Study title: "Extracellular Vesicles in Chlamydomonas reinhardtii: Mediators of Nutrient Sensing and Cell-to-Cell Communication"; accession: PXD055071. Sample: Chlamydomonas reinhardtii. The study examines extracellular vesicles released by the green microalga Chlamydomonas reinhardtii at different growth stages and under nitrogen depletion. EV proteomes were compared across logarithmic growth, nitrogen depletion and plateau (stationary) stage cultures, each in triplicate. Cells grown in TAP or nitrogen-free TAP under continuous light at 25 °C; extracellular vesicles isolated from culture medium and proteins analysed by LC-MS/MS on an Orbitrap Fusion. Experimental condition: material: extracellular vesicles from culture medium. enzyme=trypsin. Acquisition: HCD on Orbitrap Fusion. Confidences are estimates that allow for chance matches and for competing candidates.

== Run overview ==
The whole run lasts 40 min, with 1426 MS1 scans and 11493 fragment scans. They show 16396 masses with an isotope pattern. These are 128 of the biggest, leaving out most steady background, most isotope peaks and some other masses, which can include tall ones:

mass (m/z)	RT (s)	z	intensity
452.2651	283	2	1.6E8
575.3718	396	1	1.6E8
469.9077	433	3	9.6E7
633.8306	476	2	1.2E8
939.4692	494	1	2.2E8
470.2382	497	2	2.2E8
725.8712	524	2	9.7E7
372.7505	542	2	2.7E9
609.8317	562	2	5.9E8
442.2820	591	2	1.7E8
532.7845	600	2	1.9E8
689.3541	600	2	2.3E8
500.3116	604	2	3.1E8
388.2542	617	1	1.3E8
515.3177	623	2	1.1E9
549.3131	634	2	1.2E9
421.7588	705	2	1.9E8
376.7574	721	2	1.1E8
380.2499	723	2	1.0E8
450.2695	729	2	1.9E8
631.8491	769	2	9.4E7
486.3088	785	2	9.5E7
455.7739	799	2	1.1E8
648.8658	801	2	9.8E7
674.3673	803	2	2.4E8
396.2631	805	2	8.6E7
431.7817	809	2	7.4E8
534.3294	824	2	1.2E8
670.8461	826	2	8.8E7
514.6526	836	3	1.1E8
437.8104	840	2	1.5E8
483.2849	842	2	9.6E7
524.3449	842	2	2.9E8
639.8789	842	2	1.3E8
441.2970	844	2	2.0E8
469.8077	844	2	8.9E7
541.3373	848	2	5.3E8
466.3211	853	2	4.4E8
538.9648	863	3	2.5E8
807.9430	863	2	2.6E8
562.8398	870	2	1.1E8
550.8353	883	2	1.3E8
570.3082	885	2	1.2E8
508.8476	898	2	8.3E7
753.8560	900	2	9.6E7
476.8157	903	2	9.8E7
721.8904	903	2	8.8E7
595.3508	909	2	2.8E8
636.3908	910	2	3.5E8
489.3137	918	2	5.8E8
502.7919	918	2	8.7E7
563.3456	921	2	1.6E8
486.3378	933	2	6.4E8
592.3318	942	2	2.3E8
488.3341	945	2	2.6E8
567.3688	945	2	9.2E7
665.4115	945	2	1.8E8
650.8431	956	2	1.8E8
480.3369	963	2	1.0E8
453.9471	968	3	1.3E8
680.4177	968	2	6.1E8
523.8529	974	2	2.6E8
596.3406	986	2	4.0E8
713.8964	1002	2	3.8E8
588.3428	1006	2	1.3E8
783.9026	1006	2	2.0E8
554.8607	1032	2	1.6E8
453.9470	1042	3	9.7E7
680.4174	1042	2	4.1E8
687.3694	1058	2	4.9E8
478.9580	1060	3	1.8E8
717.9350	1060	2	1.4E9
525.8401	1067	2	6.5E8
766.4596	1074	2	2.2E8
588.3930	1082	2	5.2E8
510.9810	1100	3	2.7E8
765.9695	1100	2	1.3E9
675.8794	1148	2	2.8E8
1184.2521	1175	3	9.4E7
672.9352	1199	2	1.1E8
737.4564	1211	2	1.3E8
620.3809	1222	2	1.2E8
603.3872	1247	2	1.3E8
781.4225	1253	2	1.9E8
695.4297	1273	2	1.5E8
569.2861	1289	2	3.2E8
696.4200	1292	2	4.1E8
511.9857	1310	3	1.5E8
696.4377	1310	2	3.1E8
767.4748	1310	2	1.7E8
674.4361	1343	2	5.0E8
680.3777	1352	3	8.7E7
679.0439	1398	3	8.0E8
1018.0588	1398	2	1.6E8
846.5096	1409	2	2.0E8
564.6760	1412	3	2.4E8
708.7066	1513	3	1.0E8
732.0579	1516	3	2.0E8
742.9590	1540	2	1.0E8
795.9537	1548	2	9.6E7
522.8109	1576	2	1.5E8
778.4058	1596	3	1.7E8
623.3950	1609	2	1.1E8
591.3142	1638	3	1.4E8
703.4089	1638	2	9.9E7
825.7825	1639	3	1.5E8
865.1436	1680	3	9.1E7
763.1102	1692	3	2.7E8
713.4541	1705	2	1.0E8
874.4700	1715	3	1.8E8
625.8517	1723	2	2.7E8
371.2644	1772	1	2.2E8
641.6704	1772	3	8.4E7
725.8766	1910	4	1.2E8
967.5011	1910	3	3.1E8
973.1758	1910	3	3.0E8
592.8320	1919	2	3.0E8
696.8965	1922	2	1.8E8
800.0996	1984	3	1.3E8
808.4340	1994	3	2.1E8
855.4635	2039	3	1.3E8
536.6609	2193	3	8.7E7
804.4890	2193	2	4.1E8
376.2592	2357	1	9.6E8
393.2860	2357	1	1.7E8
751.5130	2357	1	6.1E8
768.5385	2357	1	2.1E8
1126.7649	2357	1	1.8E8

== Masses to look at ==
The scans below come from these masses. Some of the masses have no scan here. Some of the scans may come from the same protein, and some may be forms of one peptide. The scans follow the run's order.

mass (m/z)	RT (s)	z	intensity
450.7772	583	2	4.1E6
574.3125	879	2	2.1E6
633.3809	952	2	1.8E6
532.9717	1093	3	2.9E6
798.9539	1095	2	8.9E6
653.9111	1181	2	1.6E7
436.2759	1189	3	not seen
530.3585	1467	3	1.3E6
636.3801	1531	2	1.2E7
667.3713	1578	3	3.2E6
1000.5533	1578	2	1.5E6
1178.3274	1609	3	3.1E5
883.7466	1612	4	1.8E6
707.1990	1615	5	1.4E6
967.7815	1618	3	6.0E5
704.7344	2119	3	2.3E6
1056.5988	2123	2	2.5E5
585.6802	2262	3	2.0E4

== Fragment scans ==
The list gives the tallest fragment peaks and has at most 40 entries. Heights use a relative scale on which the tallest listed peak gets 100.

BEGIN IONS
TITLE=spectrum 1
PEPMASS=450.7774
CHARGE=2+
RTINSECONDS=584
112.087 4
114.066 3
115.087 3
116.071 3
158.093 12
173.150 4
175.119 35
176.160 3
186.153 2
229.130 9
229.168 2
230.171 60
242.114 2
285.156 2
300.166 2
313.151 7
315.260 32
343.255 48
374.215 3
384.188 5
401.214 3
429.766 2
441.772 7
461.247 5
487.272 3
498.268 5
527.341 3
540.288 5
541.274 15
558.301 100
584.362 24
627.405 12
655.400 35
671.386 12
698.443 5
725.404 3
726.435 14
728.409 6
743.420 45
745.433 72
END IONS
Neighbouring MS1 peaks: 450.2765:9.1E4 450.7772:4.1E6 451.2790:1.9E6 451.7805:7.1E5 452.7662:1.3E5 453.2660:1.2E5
Peak assignments: y1 (175.119) | y4 (374.215) | y5 (461.247) | y6 (558.301) | b1 (343.255) | b3 (527.341) | b4 (584.362) | b5 (655.400) | b6 (726.435) | y1-17 (158.093) | y2-17 (229.130) | y3-17 (300.166) | y6-18 (540.288) | y6-17 (541.274) | a1 (315.260) | a5 (627.405) | a6 (698.443) | precursor-18(2+) (441.772) | PSG internal (242.114) | PSGA internal (313.151) | PSGAA internal (384.188) | imm R-17 (112.087) | tag ion (230.171)
Proposed sequence: [TMT6plex]-LPSGAAR
Match confidence: likely
Also possible: [TMT6plex]-IPSGAAR [long shot]
From: Uncharacterized protein (CHLRE_04g215250v5, A0A2K3DTS5)

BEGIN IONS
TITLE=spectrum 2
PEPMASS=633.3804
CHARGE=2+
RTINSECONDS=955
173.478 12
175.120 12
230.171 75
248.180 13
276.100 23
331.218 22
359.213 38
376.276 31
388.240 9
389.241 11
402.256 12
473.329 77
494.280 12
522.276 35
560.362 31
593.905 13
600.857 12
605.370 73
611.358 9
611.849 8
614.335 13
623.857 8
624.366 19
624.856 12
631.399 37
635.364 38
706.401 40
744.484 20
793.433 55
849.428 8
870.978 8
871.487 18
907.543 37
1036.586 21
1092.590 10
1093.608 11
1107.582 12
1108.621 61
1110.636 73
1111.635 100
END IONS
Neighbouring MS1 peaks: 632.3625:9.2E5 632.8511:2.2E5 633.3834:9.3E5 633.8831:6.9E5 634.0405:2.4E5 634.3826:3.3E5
Peak assignments: y1 (376.276) | y2 (473.329) | y3 (560.362) | y4 (631.399) | y5 (744.484) | y6 (907.543) | b1 (359.213) | b2 (522.276) | b3 (635.364) | b4 (706.401) | b5 (793.433) | a1 (331.218) | a2 (494.280) | precursor-18(2+) (624.366) | tag ion (230.171)
Proposed sequence: [TMT6plex]-EYLASPK[TMT6plex]
Match confidence: near certain
From: glutathione transferase (CHLRE_17g742300v5, A0A2K3CRU8)

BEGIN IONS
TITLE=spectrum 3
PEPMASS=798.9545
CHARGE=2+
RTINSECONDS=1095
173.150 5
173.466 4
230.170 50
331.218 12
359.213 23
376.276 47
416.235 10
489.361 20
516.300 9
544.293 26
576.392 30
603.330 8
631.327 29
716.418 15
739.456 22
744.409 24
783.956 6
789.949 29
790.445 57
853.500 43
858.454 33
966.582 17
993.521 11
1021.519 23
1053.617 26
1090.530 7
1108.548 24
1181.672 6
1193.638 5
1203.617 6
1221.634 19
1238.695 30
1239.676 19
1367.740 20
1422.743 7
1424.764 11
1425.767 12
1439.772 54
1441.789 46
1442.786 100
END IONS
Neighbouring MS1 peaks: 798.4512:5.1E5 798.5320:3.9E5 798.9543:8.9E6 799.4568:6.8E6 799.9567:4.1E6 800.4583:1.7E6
Peak assignments: y1 (376.276) | y2 (489.361) | y3 (576.392) | y4 (739.456) | y5 (853.500) | y6 (966.582) | y7 (1053.617) | y8 (1181.672) | y9 (1238.695) | b1 (359.213) | b2 (416.235) | b3 (544.293) | b4 (631.327) | b5 (744.409) | b6 (858.454) | b7 (1021.519) | b8 (1108.548) | b9 (1221.634) | b8-18 (1090.530) | b9-18 (1203.617) | a1 (331.218) | a3 (516.300) | a4 (603.330) | a5 (716.418) | a7 (993.521) | a9 (1193.638) | precursor-18(2+) (789.949) | precursor-17(2+) (790.445) | tag ion (230.170)
Proposed sequence: [TMT6plex]-EGQSINYSLK[TMT6plex]
Match confidence: near certain
From: Large ribosomal subunit protein uL23c (rpl23, Q8HTL3)

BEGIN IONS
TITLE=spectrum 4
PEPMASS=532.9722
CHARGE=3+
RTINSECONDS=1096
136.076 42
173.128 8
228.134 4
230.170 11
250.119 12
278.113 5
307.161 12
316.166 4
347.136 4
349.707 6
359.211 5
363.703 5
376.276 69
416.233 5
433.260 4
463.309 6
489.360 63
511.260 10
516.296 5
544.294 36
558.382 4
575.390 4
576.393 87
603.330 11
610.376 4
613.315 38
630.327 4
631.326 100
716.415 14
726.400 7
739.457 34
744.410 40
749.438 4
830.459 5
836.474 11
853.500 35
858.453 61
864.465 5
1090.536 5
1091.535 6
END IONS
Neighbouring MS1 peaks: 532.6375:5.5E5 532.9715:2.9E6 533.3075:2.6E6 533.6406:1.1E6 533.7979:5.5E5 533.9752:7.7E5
The same neutral mass as scan 3, at another charge and at about the same time. Recurring here: that scan's b4, b5, b6, y1, y2, y3, y4 and y5.
Peak assignments: y1 (376.276) | y2 (489.360) | y3 (576.393) | y4 (739.457) | y5 (853.500) | b1 (359.211) | b2 (416.233) | b3 (544.294) | b4 (631.326) | b5 (744.410) | b6 (858.453) | y3-18 (558.382) | y5-17 (836.474) | b4-18 (613.315) | b5-18 (726.400) | b8-18 (1090.536) | a3 (516.296) | a4 (603.330) | a5 (716.415) | a6 (830.459) | IN internal (228.134) | NY-28 internal (250.119) | NY internal (278.113) | imm Y (136.076) | tag ion (230.170) | b8-18 13C (1091.535)
Proposed sequence: [TMT6plex]-EGQSINYSLK[TMT6plex]
Match confidence: near certain
From: Large ribosomal subunit protein uL23c (rpl23, Q8HTL3)

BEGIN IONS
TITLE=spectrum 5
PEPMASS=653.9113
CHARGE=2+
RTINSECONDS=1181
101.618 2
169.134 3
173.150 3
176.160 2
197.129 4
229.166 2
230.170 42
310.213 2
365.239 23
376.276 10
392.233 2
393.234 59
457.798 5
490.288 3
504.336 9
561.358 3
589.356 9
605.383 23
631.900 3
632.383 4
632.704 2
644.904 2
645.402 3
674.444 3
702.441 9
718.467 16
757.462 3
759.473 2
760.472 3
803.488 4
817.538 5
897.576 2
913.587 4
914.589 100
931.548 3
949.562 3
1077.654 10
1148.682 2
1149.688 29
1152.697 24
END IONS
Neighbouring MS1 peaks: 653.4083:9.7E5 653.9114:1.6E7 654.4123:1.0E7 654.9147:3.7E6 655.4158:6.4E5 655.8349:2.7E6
Peak assignments: y1 (376.276) | y2 (504.336) | y3 (605.383) | y4 (718.467) | y5 (817.538) | y6 (914.589) | y6(2+) (457.798) | b1 (393.234) | b2 (490.288) | b3 (589.356) | b4 (702.441) | b5 (803.488) | b6 (931.548) | a1 (365.239) | a3 (561.358) | a4 (674.444) | precursor-18(2+) (644.904) | precursor-17(2+) (645.402) | PV-28 internal (169.134) | PV internal (197.129) | PVI internal (310.213) | tag ion (230.170)
Proposed sequence: [TMT6plex]-YPVITQK[TMT6plex]
Match confidence: near certain
From: Large ribosomal subunit protein uL23c (rpl23, Q8HTL3)

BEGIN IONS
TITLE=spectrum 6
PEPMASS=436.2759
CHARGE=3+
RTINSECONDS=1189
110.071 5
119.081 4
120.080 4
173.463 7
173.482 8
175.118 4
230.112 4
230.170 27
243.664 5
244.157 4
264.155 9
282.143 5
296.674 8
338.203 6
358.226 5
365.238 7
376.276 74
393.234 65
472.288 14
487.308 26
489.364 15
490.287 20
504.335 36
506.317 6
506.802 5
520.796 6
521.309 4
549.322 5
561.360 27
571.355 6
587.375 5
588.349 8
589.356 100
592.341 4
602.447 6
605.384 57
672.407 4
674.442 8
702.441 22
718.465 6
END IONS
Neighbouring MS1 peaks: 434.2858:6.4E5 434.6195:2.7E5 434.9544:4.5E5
Same neutral mass as scan 5, at another charge and at about the same time. Shared peaks include that scan's b1, b2, b3, b4, y1, y2, y3 and y4.
Peak assignments: y1 (376.276) | y2 (504.335) | y3 (605.384) | y4 (718.465) | b1 (393.234) | b2 (490.287) | b3 (589.356) | b4 (702.441) | y2-17 (487.308) | y2-17(2+) (244.157) | y3-18 (587.375) | a1 (365.238) | a3 (561.360) | a4 (674.442) | TQ internal (230.112) | tag ion (230.170)
Proposed sequence: [TMT6plex]-YPVITQK[TMT6plex]
Match confidence: near certain
From: Large ribosomal subunit protein uL23c (rpl23, Q8HTL3)

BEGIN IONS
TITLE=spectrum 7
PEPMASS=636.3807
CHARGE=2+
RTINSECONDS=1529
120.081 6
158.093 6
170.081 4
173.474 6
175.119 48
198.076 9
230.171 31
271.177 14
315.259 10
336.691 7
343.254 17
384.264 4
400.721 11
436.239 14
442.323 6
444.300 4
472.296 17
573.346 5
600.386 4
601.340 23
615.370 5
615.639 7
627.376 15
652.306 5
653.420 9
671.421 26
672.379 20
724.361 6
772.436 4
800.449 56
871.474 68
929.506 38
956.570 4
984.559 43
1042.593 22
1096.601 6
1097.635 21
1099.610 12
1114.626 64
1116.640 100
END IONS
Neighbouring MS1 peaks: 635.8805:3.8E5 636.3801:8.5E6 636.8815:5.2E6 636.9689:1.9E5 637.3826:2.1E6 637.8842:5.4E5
Peak assignments: y1 (175.119) | y5 (600.386) | y6 (671.421) | y8 (929.506) | b1 (343.254) | b2 (472.296) | b3 (601.340) | b4 (672.379) | b6 (871.474) | b7 (984.559) | b8 (1097.635) | y1-17 (158.093) | y2-17 (271.177) | y3-17 (384.264) | a1 (315.259) | a2 (444.300) | a3 (573.346) | precursor-18(2+) (627.376) | tag ion (230.171)
Proposed sequence: [TMT6plex]-LEEAQALLR
Match confidence: near certain
From: Uncharacterized protein (CHLRE_04g215250v5, A0A2K3DTS5)

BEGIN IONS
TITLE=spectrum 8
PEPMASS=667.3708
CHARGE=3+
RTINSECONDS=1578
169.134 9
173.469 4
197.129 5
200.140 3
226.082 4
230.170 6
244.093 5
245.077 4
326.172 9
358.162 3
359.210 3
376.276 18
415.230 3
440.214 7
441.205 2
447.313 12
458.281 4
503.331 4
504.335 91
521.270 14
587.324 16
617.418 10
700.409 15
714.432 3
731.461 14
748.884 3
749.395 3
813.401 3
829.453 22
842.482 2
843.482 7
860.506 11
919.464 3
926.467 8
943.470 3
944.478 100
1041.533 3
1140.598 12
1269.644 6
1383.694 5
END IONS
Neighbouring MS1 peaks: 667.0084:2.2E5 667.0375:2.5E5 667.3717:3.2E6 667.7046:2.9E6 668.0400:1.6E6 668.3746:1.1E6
Peak assignments: y1 (376.276) | y2 (447.313) | y3 (504.335) | y4 (617.418) | y5 (731.461) | y6 (860.506) | b1 (359.210) | b2 (458.281) | b3 (587.324) | b4 (700.409) | b5 (829.453) | b6 (944.478) | b7 (1041.533) | b8 (1140.598) | b9 (1269.644) | b10 (1383.694) | y5-17 (714.432) | y6-17 (843.482) | b6-18 (926.467) | PV-28 internal (169.134) | PV internal (197.129) | EN-18 internal (226.082) | EN internal (244.093) | ED internal (245.077) | PVE internal (326.172) | LED internal (358.162) | PVEN internal (440.214) | tag ion (230.170)
Proposed sequence: [TMT6plex]-EVELEDPVENIGAK[TMT6plex]
Match confidence: near certain
From: Uncharacterized protein (CHLRE_07g339150v5, A8ITH8)

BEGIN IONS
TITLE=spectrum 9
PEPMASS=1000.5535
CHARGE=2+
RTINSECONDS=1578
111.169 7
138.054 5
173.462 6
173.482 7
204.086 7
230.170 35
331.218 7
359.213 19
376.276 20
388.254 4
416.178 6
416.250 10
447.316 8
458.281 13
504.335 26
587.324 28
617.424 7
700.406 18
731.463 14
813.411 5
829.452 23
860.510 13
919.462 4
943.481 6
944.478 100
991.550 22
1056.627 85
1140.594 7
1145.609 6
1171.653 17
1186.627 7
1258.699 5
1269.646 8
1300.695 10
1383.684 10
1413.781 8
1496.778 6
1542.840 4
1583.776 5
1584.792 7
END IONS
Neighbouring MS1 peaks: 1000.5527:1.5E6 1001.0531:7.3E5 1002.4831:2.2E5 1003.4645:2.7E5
The same neutral mass as scan 8, in a different charge state and at about the same time. Shared peaks include that scan's b9, b10, y1, y2, y3, y4, y5 and y6.
Peak assignments: y1 (376.276) | y2 (447.316) | y3 (504.335) | y4 (617.424) | y5 (731.463) | y6 (860.510) | y8 (1056.627) | y9 (1171.653) | y10 (1300.695) | y11 (1413.781) | y12 (1542.840) | b1 (359.213) | b2 (458.281) | b3 (587.324) | b4 (700.406) | b5 (829.452) | b6 (944.478) | b8 (1140.594) | b9 (1269.646) | b10 (1383.684) | b11 (1496.778) | a1 (331.218) | precursor-18(2+) (991.550) | tag ion (230.170)
Proposed sequence: [TMT6plex]-EVELEDPVENIGAK[TMT6plex]
Match confidence: near certain
From: Uncharacterized protein (CHLRE_07g339150v5, A8ITH8)

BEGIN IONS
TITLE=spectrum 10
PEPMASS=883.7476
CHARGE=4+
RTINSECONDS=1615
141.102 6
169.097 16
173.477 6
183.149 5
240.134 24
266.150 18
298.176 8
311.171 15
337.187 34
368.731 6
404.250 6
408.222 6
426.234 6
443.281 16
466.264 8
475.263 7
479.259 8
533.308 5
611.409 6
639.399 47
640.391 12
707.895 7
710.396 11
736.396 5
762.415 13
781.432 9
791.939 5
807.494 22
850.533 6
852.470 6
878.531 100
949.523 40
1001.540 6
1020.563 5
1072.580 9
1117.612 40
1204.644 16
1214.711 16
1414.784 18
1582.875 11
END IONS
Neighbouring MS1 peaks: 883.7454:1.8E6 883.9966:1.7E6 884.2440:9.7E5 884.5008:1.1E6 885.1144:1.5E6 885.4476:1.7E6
Peak assignments: y8 (710.396) | y9 (781.432) | y10 (852.470) | y11 (949.523) | y11(2+) (475.263) | y12 (1020.563) | y13 (1117.612) | y14 (1204.644) | y16 (1414.784) | y16(2+) (707.895) | y18 (1582.875) | y18(2+) (791.939) | b3 (443.281) | b5 (639.399) | b7 (807.494) | b8 (878.531) | b12 (1214.711) | a5 (611.409) | a8 (850.533) | AP-28 internal (141.102) | AP internal (169.097) | AAP internal (240.134) | APP internal (266.150) | PIS internal (298.176) | AAPA internal (311.171) | PAAP internal (337.187) | PAAAP internal (408.222) | PVSAA internal (426.234) | PAPIS internal (466.264) | PAAAPA internal (479.259) | PVPAAP internal (533.308)
Proposed sequence: [TMT6plex]-AAAPVPAAPPAAPVSAAPAAAPAPISPAPAAAPPAAGAR
Match confidence: very likely
From: Uncharacterized protein (CHLRE_17g735350v5, A0A2K3CRC2)

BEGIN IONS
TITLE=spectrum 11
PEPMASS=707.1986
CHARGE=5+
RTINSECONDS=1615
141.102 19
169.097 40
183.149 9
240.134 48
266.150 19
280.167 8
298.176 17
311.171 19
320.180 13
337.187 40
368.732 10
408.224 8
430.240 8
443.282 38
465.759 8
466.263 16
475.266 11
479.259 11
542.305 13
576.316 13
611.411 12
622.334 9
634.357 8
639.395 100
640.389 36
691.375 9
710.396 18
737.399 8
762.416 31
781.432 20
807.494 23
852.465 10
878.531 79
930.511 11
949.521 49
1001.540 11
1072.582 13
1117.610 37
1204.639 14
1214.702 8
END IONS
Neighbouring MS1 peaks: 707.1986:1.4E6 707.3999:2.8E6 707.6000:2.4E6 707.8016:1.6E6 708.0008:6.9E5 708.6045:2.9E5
Same neutral mass as scan 10, at another charge and at about the same time. Recurring here: scan 10's b12, y8, y9, y10, y11, y11(2+), y13 and y14.
Peak assignments: y6 (542.305) | y7(2+) (320.180) | y8 (710.396) | y9 (781.432) | y10 (852.465) | y11 (949.521) | y11(2+) (475.266) | y13 (1117.610) | y14 (1204.639) | b3 (443.282) | b5 (639.395) | b7 (807.494) | b8 (878.531) | b12 (1214.702) | y7-17 (622.334) | a5 (611.411) | AP-28 internal (141.102) | AP internal (169.097) | AAP internal (240.134) | APP internal (266.150) | PIS-18 internal (280.167) | PIS internal (298.176) | AAPA internal (311.171) | PAAP internal (337.187) | PAAAP internal (408.224) | PAPIS internal (466.263) | PAAAPA internal (479.259)
Proposed sequence: [TMT6plex]-AAAPVPAAPPAAPVSAAPAAAPAPISPAPAAAPPAAGAR
Match confidence: very likely
From: Uncharacterized protein (CHLRE_17g735350v5, A0A2K3CRC2)

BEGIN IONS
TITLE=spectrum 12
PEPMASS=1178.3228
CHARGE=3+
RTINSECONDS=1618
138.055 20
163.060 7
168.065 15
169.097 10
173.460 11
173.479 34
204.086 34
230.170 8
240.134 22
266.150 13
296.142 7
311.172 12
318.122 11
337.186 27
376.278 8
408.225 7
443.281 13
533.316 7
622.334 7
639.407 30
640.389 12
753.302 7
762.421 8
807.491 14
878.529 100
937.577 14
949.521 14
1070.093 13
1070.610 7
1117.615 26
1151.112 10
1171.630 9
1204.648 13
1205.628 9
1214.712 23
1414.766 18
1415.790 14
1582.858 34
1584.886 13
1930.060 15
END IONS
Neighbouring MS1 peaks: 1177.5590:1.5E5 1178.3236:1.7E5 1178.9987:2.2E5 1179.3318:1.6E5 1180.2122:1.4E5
Peak assignments: y11 (949.521) | y13 (1117.615) | y14 (1204.648) | y16 (1414.766) | y18 (1582.858) | b3 (443.281) | b5 (639.407) | b7 (807.491) | b8 (878.529) | b12 (1214.712) | y7-17 (622.334) | y27-17(2+) (1151.112) | AP internal (169.097) | AAP internal (240.134) | APP internal (266.150) | AAPA internal (311.172) | PAAP internal (337.186) | PAAAP internal (408.225) | tag ion (230.170)
Proposed sequence: [TMT6plex]-AAAPVPAAPPAAPVSAAPAAAPAPISPAPAAAPPAAGAR as its M+1 isotope
Match confidence: very likely
From: Uncharacterized protein (CHLRE_17g735350v5, A0A2K3CRC2)

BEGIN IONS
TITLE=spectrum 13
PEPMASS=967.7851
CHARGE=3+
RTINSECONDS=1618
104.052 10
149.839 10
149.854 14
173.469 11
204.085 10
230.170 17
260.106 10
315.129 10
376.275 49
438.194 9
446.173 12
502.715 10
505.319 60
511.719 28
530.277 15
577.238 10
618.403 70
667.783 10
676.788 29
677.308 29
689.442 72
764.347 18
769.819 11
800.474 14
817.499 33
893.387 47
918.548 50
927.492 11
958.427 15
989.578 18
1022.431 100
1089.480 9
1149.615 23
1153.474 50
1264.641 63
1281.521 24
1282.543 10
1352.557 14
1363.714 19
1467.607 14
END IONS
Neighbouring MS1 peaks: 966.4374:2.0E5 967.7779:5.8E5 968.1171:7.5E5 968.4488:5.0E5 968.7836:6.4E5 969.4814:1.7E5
Peak assignments: y1 (376.275) | y2 (505.319) | y3 (618.403) | y4 (689.442) | y5 (817.499) | y6 (918.548) | y7 (989.578) | y8 (1149.615) | y9 (1264.641) | y10 (1363.714) | b3 (530.277) | b4 (677.308) | b5 (764.347) | b6 (893.387) | b7 (1022.431) | b8 (1153.474) | b9 (1281.521) | b10 (1352.557) | b11 (1467.607) | y5-17 (800.474) | b7-64 (958.427) | b8-64 (1089.480) | MQ internal (260.106) | QAD internal (315.129) | MQAD internal (446.173) | imm M (104.052) | tag ion (230.170)
Proposed sequence: [TMT6plex]-NADM[Oxidation]SEEMQADAVDC[Carbamidomethyl]ATQALEK[TMT6plex]
Match confidence: near certain
From: Dynein 8 kDa light chain, flagellar outer arm (Q39580)

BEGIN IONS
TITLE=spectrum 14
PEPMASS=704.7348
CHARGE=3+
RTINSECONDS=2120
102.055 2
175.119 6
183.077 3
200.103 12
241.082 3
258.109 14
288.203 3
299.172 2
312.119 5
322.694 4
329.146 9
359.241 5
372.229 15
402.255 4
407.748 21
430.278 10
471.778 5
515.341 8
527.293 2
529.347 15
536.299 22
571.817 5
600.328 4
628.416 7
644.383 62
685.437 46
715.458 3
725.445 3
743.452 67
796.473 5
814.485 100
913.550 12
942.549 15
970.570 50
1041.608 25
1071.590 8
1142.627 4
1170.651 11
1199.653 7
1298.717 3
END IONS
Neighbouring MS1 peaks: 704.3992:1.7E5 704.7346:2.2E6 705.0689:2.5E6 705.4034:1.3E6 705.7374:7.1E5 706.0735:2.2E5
Peak assignments: y1 (175.119) | y2 (288.203) | y3 (359.241) | y4 (430.278) | y5 (529.347) | y6 (628.416) | y7 (685.437) | y8(2+) (407.748) | y9 (913.550) | y10 (970.570) | y11 (1041.608) | y12 (1170.651) | b2 (402.255) | b3 (515.341) | b4 (644.383) | b5 (743.452) | b6 (814.485) | b7 (942.549) | b8 (1071.590) | b9 (1142.627) | b10 (1199.653) | b11 (1298.717) | b5-18 (725.445) | b6-18 (796.473) | a5 (715.458) | AQ internal (200.103) | QE internal (258.109) | VAQ internal (299.172) | AQE internal (329.146) | imm E (102.055)
Proposed sequence: [TMT6plex]-TALEVAQEAGVEGVVAALR
Match confidence: near certain
From: Uncharacterized protein (CHLRE_17g735350v5, A0A2K3CRC2)

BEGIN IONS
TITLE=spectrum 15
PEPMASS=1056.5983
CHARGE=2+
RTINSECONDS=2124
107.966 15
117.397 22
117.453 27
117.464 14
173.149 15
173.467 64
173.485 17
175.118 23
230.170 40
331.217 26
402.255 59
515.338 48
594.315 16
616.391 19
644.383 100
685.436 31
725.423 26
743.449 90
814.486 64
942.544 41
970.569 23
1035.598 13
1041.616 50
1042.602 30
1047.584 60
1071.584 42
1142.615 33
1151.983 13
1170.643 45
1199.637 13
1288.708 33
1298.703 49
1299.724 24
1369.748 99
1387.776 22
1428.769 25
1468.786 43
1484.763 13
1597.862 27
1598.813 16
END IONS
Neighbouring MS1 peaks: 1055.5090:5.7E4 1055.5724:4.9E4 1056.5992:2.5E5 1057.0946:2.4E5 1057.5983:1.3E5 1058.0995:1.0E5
The same neutral mass as scan 14, at another charge and at about the same time. The peaks in common include scan 14's b9, b10, b11, y1, y7, y10, y11 and y12.
Peak assignments: y1 (175.118) | y7 (685.436) | y10 (970.569) | y11 (1041.616) | y12 (1170.643) | y14 (1369.748) | y16 (1597.862) | b1 (331.217) | b2 (402.255) | b3 (515.338) | b4 (644.383) | b5 (743.449) | b6 (814.486) | b7 (942.544) | b8 (1071.584) | b9 (1142.615) | b10 (1199.637) | b11 (1298.703) | b13 (1484.763) | precursor-18(2+) (1047.584) | tag ion (230.170)
Proposed sequence: [TMT6plex]-TALEVAQEAGVEGVVAALR
Match confidence: near certain
From: Uncharacterized protein (CHLRE_17g735350v5, A0A2K3CRC2)

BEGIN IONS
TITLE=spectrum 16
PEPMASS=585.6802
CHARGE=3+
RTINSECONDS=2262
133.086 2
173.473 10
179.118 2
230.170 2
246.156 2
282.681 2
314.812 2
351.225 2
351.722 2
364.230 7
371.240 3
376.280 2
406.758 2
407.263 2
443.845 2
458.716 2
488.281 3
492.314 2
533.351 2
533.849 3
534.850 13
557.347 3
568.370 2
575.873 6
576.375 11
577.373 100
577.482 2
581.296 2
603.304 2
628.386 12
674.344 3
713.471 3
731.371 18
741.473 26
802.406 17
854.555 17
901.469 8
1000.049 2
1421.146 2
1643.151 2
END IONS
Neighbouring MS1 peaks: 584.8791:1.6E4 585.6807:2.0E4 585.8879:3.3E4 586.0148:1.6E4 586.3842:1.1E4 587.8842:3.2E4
Peak assignments: y2 (246.156) | y4 (488.281) | y5 (603.304) | y6 (674.344) | y7 (731.371) | y8 (802.406) | y9 (901.469) | b3 (557.347) | b4 (628.386) | b5 (741.473) | b6 (854.555) | a5 (713.471) | tag ion (230.170)
Proposed sequence: [TMT6plex]-VVEALLVAGADLEAR
Match confidence: near certain
From: Uncharacterized protein (CHLRE_17g735350v5, A0A2K3CRC2)

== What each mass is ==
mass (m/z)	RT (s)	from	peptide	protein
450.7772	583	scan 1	[TMT6plex]-LPSGAAR (I or L uncertain)	Uncharacterized protein (A0A2K3DTS5)
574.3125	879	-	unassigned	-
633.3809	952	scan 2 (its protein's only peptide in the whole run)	[TMT6plex]-EYLASPK[TMT6plex]	glutathione transferase (A0A2K3CRU8) (rests on one peptide)
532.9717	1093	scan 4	[TMT6plex]-EGQSINYSLK[TMT6plex]	rpl23
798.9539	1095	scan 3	[TMT6plex]-EGQSINYSLK[TMT6plex]	rpl23
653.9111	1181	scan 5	[TMT6plex]-YPVITQK[TMT6plex]	rpl23
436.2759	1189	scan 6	[TMT6plex]-YPVITQK[TMT6plex]	rpl23
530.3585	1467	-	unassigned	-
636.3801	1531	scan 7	[TMT6plex]-LEEAQALLR	Uncharacterized protein (A0A2K3DTS5)
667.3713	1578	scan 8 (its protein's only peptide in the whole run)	[TMT6plex]-EVELEDPVENIGAK[TMT6plex]	Uncharacterized protein (A8ITH8) (rests on one peptide)
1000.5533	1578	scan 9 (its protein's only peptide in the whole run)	[TMT6plex]-EVELEDPVENIGAK[TMT6plex]	Uncharacterized protein (A8ITH8) (rests on one peptide)
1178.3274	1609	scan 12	[TMT6plex]-AAAPVPAAPPAAPVSAAPAAAPAPISPAPAAAPPAAGAR as its M+1 isotope	Uncharacterized protein (A0A2K3CRC2)
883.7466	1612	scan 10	[TMT6plex]-AAAPVPAAPPAAPVSAAPAAAPAPISPAPAAAPPAAGAR	Uncharacterized protein (A0A2K3CRC2)
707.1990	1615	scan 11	[TMT6plex]-AAAPVPAAPPAAPVSAAPAAAPAPISPAPAAAPPAAGAR	Uncharacterized protein (A0A2K3CRC2)
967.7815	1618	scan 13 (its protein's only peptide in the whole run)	[TMT6plex]-NADM[Oxidation]SEEMQADAVDC[Carbamidomethyl]ATQALEK[TMT6plex]	Dynein 8 kDa light chain, flagellar outer arm (Q39580) (rests on one peptide)
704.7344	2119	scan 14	[TMT6plex]-TALEVAQEAGVEGVVAALR	Uncharacterized protein (A0A2K3CRC2)
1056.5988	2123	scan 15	[TMT6plex]-TALEVAQEAGVEGVVAALR	Uncharacterized protein (A0A2K3CRC2)
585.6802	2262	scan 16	[TMT6plex]-VVEALLVAGADLEAR	Uncharacterized protein (A0A2K3CRC2)

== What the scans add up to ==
- Scans 1 and 7: 2 peptides of Uncharacterized protein (CHLRE_04g215250v5, A0A2K3DTS5). These scans cover residues 1823-1829 and 1924-1932 of its 2462 residues.
- Scans 3, 4, 5 and 6: 2 peptides of Large ribosomal subunit protein uL23c (rpl23, Q8HTL3). These scans cover residues 7-13 and 83-92 of its 95 residues.
- Scans 10, 11, 12, 14, 15 and 16: 3 peptides of Uncharacterized protein (CHLRE_17g735350v5, A0A2K3CRC2). These scans cover residues 33-71, 231-245 and 350-368 of its 371 residues.